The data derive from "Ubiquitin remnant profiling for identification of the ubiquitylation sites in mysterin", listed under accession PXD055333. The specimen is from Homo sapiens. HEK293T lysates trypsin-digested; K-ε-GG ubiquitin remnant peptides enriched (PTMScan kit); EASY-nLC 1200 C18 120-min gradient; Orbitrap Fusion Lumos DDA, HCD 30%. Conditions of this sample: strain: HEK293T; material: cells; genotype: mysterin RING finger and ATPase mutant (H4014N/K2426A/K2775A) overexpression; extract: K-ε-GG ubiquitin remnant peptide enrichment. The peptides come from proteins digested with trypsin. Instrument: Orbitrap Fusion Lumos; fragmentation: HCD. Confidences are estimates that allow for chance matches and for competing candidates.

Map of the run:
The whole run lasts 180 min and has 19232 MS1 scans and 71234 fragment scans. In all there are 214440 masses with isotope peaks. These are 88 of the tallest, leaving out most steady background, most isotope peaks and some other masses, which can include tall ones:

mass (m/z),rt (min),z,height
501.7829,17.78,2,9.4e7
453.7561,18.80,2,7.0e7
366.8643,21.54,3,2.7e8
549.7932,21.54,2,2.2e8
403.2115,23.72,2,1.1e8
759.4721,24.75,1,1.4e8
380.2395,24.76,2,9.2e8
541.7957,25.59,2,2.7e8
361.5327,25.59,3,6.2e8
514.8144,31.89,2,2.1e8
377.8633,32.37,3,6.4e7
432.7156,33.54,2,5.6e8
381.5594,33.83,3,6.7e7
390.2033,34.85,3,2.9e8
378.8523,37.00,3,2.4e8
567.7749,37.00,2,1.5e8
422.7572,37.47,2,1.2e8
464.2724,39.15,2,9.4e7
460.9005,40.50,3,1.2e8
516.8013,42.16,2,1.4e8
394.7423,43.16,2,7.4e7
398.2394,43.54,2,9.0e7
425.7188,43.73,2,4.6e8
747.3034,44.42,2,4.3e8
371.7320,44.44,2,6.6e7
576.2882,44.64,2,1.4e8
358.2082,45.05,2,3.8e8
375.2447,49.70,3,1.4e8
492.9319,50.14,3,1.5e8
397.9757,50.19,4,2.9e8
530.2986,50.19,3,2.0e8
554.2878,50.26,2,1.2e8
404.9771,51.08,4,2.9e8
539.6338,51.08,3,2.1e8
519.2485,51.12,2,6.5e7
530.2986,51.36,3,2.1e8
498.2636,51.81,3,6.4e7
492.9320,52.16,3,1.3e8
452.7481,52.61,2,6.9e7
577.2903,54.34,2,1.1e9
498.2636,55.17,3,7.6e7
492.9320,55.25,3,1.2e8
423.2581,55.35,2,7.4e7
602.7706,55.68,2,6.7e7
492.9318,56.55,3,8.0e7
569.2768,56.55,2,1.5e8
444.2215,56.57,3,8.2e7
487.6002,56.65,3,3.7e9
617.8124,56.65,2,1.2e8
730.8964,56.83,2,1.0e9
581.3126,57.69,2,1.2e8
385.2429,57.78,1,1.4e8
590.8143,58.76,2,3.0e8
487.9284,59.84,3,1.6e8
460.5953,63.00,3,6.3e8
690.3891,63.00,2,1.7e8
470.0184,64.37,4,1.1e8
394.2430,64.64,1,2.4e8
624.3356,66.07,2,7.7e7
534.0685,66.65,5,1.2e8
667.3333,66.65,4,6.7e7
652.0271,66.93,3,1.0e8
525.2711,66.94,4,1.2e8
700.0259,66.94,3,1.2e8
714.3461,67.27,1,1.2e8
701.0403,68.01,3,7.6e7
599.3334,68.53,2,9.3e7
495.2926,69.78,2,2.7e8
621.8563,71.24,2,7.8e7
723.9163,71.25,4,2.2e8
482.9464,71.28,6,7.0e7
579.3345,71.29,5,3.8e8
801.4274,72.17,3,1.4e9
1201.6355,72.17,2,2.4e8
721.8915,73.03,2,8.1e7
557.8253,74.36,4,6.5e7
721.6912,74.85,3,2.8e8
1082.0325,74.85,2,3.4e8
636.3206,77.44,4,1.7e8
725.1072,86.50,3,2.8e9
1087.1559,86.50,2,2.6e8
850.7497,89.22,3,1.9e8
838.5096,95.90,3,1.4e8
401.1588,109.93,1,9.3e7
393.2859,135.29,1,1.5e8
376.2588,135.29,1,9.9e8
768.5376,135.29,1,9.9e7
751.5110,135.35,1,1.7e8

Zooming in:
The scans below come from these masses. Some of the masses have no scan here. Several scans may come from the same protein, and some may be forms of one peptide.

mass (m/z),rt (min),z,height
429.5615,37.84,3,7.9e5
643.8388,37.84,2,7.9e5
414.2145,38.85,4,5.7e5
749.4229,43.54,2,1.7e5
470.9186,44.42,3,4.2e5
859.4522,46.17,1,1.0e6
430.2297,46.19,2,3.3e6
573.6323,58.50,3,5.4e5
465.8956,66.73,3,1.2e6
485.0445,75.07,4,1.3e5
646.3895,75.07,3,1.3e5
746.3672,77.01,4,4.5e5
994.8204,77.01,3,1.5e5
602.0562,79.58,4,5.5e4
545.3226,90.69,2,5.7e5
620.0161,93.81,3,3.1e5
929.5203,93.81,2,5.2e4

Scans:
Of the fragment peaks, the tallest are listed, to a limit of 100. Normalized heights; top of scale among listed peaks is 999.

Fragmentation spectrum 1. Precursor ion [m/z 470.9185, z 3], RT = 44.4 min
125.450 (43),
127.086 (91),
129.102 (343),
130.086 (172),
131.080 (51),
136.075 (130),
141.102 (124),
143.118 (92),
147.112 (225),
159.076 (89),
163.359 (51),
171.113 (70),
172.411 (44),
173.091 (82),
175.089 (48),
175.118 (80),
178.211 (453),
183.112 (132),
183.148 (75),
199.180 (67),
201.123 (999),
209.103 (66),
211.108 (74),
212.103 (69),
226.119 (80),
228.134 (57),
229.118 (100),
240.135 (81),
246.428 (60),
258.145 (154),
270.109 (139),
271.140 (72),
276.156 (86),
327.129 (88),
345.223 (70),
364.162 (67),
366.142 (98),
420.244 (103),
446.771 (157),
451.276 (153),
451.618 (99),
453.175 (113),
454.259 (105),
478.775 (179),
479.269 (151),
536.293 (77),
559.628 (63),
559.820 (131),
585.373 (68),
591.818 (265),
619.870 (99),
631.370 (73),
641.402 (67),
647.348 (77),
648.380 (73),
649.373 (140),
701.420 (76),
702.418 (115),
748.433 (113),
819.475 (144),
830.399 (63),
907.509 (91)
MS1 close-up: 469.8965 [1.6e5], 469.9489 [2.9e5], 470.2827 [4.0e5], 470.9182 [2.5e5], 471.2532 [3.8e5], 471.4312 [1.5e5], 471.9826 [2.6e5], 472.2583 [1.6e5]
Candidate: DLPEHAVLK[+114.0429]M[+15.9949]K
Posterior probability: 99%
Alternatives: nothing close
Annotated peaks:
m/z 147.112: y1
m/z 536.293: y3
m/z 649.373: y4
m/z 748.433: y5
m/z 819.475: y6
m/z 478.775: y7^2+
m/z 591.818: y9^2+
m/z 229.118: b2
m/z 129.102: y1-18
m/z 130.086: y1-17
m/z 585.373: y4-64
m/z 446.771: y7-64^2+
m/z 559.820: y9-64^2+
m/z 211.108: b2-18
m/z 201.123: a2
m/z 364.162: int. PEH
m/z 647.348: int. PEHAVL

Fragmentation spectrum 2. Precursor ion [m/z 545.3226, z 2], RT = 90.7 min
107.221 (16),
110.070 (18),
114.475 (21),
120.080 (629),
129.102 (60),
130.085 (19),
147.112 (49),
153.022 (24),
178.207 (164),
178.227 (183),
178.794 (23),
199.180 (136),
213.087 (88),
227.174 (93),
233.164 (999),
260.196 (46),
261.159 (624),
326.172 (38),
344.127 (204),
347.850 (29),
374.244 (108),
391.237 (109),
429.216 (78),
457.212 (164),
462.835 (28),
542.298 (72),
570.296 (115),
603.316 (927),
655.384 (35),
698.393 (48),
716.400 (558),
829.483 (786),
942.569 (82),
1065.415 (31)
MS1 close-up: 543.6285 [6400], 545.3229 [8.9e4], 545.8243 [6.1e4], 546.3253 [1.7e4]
Candidate: FLILPDMLK
Posterior probability: 99%
Alternatives: nothing close
Annotated peaks:
m/z 147.112: y1
m/z 260.196: y2
m/z 391.237: y3
m/z 603.316: y5
m/z 716.400: y6
m/z 829.483: y7
m/z 942.569: y8
m/z 261.159: b2
m/z 374.244: b3
m/z 129.102: y1-18
m/z 130.085: y1-17
m/z 698.393: y6-18
m/z 233.164: a2
m/z 199.180: int. LI-28
m/z 213.087: int. PD
m/z 227.174: int. LI
m/z 326.172: int. LPD
m/z 344.127: int. PDM
m/z 457.212: int. LPDM
m/z 120.080: Imm-F

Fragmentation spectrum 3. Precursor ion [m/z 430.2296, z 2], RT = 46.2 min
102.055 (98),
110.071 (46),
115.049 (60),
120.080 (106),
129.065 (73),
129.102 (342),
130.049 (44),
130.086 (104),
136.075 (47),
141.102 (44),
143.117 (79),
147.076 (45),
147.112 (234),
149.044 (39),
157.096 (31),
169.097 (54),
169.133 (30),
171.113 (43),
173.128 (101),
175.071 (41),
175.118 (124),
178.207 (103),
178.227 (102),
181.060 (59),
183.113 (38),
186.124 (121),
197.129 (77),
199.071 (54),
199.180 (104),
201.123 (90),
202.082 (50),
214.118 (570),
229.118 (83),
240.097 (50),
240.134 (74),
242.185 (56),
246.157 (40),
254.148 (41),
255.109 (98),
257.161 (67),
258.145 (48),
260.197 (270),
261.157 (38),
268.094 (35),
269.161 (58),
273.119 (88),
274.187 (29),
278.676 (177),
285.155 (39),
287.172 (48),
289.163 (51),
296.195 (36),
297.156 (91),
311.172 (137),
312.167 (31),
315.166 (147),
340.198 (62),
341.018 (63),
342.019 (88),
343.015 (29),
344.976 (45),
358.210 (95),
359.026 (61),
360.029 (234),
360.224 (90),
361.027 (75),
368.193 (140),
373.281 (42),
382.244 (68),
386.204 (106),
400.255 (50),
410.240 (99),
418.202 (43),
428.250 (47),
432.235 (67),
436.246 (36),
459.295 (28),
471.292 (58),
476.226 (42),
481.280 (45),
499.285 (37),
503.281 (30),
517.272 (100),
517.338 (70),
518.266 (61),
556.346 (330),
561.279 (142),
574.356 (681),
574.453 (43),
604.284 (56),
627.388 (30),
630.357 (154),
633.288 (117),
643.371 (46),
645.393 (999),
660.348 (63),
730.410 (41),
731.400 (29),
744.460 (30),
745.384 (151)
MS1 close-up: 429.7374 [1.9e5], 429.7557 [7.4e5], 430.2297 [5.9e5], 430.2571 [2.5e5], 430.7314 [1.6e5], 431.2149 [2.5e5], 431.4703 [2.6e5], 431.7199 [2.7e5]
Candidate: [+42.0106]-SSSPVNVK
Posterior probability: 90%
Alternatives: nothing close
Annotated peaks:
m/z 147.112: y1
m/z 360.224: y3
m/z 459.295: y4
m/z 556.346: y5
m/z 278.676: y5^2+
m/z 643.371: y6
m/z 730.410: y7
m/z 130.049: b1
m/z 129.102: y1-18
m/z 130.086: y1-17
m/z 199.071: b2-18
m/z 102.055: a1

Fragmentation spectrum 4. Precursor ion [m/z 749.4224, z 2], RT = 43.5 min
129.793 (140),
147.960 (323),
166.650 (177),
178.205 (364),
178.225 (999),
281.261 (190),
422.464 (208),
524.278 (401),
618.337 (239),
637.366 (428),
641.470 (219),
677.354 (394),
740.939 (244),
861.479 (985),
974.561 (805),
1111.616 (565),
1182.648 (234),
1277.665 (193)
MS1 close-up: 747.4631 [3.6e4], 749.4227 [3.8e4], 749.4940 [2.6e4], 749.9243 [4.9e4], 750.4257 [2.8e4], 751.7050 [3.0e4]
Candidate: TTLAHIIASNSK[+114.0429]K
Posterior probability: 80%
Alternatives: TTLAHIIASNSKK[+114.0429] (5%)
The doubt is over which residue is modified.
Annotated peaks (best match):
m/z 677.354: y5
m/z 861.479: y7
m/z 974.561: y8
m/z 1111.616: y9
m/z 1182.648: y10
m/z 524.278: b5
m/z 637.366: b6

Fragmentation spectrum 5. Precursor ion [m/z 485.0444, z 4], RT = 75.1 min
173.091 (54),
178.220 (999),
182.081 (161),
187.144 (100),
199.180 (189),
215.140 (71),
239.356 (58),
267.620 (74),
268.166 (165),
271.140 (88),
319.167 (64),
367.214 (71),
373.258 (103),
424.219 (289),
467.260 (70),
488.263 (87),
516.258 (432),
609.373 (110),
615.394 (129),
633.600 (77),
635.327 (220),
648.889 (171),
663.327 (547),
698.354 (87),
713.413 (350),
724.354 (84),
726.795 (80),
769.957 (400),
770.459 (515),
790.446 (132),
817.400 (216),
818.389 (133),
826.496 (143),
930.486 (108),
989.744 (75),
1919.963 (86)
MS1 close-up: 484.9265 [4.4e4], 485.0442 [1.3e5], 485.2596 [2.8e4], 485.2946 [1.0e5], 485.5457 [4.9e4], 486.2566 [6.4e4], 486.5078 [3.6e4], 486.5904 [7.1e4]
Candidate: ATLLLESRPDLLK[+114.0429]VVR
Posterior probability: 90%
Alternatives: nothing close
Annotated peaks:
m/z 373.258: y3
m/z 615.394: y4
m/z 648.889: y10^2+
m/z 713.413: y11^2+
m/z 769.957: y12^2+
m/z 826.496: y13^2+
m/z 173.091: b2
m/z 268.166: b3-18
m/z 770.459: y12^2+ iso1

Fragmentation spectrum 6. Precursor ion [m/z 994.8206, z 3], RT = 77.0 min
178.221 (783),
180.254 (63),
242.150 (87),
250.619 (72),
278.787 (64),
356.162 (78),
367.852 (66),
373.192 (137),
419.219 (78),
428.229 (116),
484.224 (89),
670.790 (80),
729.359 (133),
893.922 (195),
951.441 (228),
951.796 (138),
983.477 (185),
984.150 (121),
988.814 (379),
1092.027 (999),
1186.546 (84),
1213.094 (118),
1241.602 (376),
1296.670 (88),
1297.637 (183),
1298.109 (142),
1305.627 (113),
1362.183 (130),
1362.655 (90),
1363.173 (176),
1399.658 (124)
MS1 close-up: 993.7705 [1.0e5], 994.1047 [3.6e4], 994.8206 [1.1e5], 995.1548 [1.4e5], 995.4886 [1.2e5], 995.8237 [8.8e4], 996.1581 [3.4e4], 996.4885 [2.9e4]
Candidate: QMLQGK[+114.0429]PLADTMRPDTLQDYFGQSK
Posterior probability: 90%
Alternatives: nothing close
Annotated peaks:
m/z 419.219: y4
m/z 729.359: y6
m/z 893.922: y15^2+
m/z 951.441: y16^2+
m/z 1092.027: y19^2+
m/z 1213.094: y20^2+
m/z 1241.602: y21^2+
m/z 1305.627: y22^2+
m/z 1362.183: y23^2+
m/z 373.192: b3
m/z 1297.637: b11
m/z 356.162: b3-17
m/z 484.224: b4-17
m/z 988.814: prec-18^3+
m/z 242.150: int. LQ

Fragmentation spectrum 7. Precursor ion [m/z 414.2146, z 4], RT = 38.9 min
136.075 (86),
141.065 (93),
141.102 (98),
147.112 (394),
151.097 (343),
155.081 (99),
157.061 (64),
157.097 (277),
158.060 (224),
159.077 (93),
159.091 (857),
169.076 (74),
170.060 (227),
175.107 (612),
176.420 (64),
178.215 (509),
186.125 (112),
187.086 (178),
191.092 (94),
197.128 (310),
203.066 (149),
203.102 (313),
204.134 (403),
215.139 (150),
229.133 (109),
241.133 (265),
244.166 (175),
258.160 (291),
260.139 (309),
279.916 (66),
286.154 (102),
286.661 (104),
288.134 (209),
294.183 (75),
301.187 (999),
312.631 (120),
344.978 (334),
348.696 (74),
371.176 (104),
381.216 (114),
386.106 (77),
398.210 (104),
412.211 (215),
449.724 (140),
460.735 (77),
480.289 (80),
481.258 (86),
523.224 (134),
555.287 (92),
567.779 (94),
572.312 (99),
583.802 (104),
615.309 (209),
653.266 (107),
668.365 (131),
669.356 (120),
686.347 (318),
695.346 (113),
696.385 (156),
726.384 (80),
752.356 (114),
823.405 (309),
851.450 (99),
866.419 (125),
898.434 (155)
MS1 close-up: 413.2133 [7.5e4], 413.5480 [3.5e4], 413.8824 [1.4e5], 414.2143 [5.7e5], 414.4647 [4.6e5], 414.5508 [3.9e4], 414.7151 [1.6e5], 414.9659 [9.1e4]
Candidate: TTWVTK[+114.0429]HAAENPGK
Posterior probability: 99%
Alternatives: nothing close
Annotated peaks:
m/z 147.112: y1
m/z 204.134: y2
m/z 301.187: y3
m/z 151.097: y3^2+
m/z 615.309: y6
m/z 686.347: y7
m/z 823.405: y8
m/z 583.802: y10^2+
m/z 203.102: b2
m/z 186.125: y2-18
m/z 175.107: a2
m/z 155.081: int. PG
m/z 258.160: int. WV-28
m/z 260.139: int. TW-28
m/z 286.154: int. WV
m/z 288.134: int. TW
m/z 159.091: Imm-W

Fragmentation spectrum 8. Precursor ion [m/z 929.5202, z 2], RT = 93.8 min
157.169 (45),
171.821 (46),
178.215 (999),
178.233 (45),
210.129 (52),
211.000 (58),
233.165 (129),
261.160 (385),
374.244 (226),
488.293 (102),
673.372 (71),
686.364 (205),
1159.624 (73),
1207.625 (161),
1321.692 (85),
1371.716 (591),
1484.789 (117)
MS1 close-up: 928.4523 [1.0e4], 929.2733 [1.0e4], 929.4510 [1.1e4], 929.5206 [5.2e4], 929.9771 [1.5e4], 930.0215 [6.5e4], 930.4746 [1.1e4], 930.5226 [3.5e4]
Relative to scan 2, this peptide measures about 768.40 Da heavier. Shared peaks include scan 2's b2 and b3. Shifted by that mass: that scan's y3 to 1159.624 (y9 here), y5 to 1371.716 (y11 here), y6 to 1484.789 (y12 here).
Candidate: FLILPDMLK[+114.0429]NAPMLK
Posterior probability: 90%
Alternatives: nothing close
Annotated peaks:
m/z 488.293: y4
m/z 673.372: y6
m/z 1159.624: y9
m/z 1371.716: y11
m/z 686.364: y11^2+
m/z 1484.789: y12
m/z 261.160: b2
m/z 374.244: b3
m/z 233.165: a2

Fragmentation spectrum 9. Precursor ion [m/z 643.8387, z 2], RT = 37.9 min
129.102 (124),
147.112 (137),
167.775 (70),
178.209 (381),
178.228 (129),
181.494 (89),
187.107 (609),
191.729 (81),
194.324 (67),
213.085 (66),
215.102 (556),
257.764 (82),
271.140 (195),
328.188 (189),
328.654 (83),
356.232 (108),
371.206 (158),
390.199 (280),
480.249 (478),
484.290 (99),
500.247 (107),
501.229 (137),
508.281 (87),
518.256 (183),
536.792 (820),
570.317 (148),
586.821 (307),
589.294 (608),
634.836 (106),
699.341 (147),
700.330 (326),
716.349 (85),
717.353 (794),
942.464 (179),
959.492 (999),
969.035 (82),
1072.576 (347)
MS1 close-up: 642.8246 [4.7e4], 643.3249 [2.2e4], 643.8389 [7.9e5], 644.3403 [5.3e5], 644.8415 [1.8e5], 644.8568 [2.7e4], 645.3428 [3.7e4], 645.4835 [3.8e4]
Candidate: DVIK[+114.0429]QAQNEK
Posterior probability: 99%
Alternatives: nothing close
Annotated peaks:
m/z 147.112: y1
m/z 390.199: y3
m/z 518.256: y4
m/z 589.294: y5
m/z 717.353: y6
m/z 959.492: y7
m/z 480.249: y7^2+
m/z 1072.576: y8
m/z 536.792: y8^2+
m/z 215.102: b2
m/z 328.188: b3
m/z 129.102: y1-18
m/z 500.247: y4-18
m/z 501.229: y4-17
m/z 699.341: y6-18
m/z 700.330: y6-17
m/z 942.464: y7-17
m/z 187.107: a2
m/z 634.836: prec-18^2+
m/z 356.232: int. IK[+114.0429]
m/z 371.206: int. K[+114.0429]Q
m/z 484.290: int. IK[+114.0429]Q

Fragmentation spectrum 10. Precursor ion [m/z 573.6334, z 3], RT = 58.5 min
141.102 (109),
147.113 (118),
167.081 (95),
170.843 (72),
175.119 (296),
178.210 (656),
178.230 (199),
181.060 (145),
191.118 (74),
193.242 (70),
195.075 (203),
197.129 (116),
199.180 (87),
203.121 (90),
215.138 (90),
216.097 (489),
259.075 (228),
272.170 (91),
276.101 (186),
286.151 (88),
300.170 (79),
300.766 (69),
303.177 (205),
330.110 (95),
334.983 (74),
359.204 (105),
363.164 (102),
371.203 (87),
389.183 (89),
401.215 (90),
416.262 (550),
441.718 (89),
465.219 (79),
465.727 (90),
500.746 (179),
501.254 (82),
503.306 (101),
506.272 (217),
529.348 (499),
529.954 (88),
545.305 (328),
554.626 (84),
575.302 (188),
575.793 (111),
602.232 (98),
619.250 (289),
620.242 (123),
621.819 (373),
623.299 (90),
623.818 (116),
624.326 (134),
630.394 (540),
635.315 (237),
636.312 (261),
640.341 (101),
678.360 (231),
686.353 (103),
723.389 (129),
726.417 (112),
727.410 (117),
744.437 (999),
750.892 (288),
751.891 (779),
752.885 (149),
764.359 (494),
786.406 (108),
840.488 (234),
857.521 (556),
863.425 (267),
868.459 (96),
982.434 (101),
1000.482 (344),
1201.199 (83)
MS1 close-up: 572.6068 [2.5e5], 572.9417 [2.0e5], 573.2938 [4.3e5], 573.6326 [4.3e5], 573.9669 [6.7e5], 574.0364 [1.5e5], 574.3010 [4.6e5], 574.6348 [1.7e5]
Candidate: QM[+15.9949]ADTGK[+114.0429]LNTLLQR
Posterior probability: 99%
Alternatives: nothing close
Annotated peaks:
m/z 175.119: y1
m/z 303.177: y2
m/z 416.262: y3
m/z 529.348: y4
m/z 630.394: y5
m/z 744.437: y6
m/z 857.521: y7
m/z 276.101: b2
m/z 286.151: y2-17
m/z 727.410: y6-17
m/z 840.488: y7-17
m/z 259.075: b2-17
m/z 330.110: b3-17
m/z 401.215: int. TGK[+114.0429]

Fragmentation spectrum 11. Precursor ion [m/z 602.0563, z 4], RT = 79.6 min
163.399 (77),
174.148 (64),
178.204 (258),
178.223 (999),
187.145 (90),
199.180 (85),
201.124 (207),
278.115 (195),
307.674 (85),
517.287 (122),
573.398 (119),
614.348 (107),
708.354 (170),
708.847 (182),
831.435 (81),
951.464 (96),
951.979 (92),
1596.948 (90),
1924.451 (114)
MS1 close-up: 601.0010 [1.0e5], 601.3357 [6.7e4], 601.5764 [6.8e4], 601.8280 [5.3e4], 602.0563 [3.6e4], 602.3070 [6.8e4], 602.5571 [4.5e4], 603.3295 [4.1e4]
Candidate: YNILGTNTIMDK[+114.0429]MM[+15.9949]VAGFKK
Posterior probability: 20%
Alternatives: YNILGTNTIM[+15.9949]DKMMVAGFK[+114.0429]K (20%); YNILGTNTIMDK[+114.0429]M[+15.9949]MVAGFKK (15%); YNILGTNTIM[+15.9949]DK[+114.0429]MMVAGFKK (5%)
The doubt is over which residue is modified.
Annotated peaks (best match):
m/z 708.354: y11^2+
m/z 951.464: y16^2+
m/z 278.115: b2

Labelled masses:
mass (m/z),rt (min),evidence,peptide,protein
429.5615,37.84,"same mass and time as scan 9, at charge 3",DVIK[+114.0429]QAQNEK,WRNIP1
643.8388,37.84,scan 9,DVIK[+114.0429]QAQNEK,WRNIP1
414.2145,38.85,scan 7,TTWVTK[+114.0429]HAAENPGK,HNRNPU
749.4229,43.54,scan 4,TTLAHIIASNSK[+114.0429]K (site uncertain),WRNIP1
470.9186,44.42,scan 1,DLPEHAVLK[+114.0429]M[+15.9949]K,HNRNPU
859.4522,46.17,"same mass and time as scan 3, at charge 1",[+42.0106]-SSSPVNVK,HNRNPU
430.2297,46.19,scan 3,[+42.0106]-SSSPVNVK,HNRNPU
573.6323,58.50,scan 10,QM[+15.9949]ADTGK[+114.0429]LNTLLQR,HNRNPU
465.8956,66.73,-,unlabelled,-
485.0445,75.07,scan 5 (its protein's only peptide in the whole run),ATLLLESRPDLLK[+114.0429]VVR,CDK5RAP2 (rests on one peptide)
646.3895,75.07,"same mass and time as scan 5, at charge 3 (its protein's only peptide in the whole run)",ATLLLESRPDLLK[+114.0429]VVR,CDK5RAP2 (rests on one peptide)
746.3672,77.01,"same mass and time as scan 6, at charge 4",QMLQGK[+114.0429]PLADTMRPDTLQDYFGQSK,WRNIP1
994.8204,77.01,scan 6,QMLQGK[+114.0429]PLADTMRPDTLQDYFGQSK,WRNIP1
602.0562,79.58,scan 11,YNILGTNTIMDK[+114.0429]MM[+15.9949]VAGFKK (only a guess),"HNRNPU, if the peptide is right"
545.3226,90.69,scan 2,FLILPDMLK,SNRPD3
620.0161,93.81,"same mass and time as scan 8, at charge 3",FLILPDMLK[+114.0429]NAPMLK,SNRPD3
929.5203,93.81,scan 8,FLILPDMLK[+114.0429]NAPMLK,SNRPD3

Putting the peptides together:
- Scans 1, 3, 7 and 10: 4 peptides of Heterogeneous nuclear ribonucleoprotein U (HNRNPU, Q00839). These scans cover residues 2-9, 511-524, 545-558 and 627-637 of its 825 residues. Scan 11 may belong here too.
- Scans 2 and 8: 2 peptides of Small nuclear ribonucleoprotein Sm D3 (SNRPD3, P62318). These scans cover residues 70-84 of its 126 residues.
- Scans 4, 6 and 9: 3 peptides of ATPase WRNIP1 (WRNIP1, Q96S55). These scans cover residues 220-244, 275-287 and 307-316 of its 665 residues.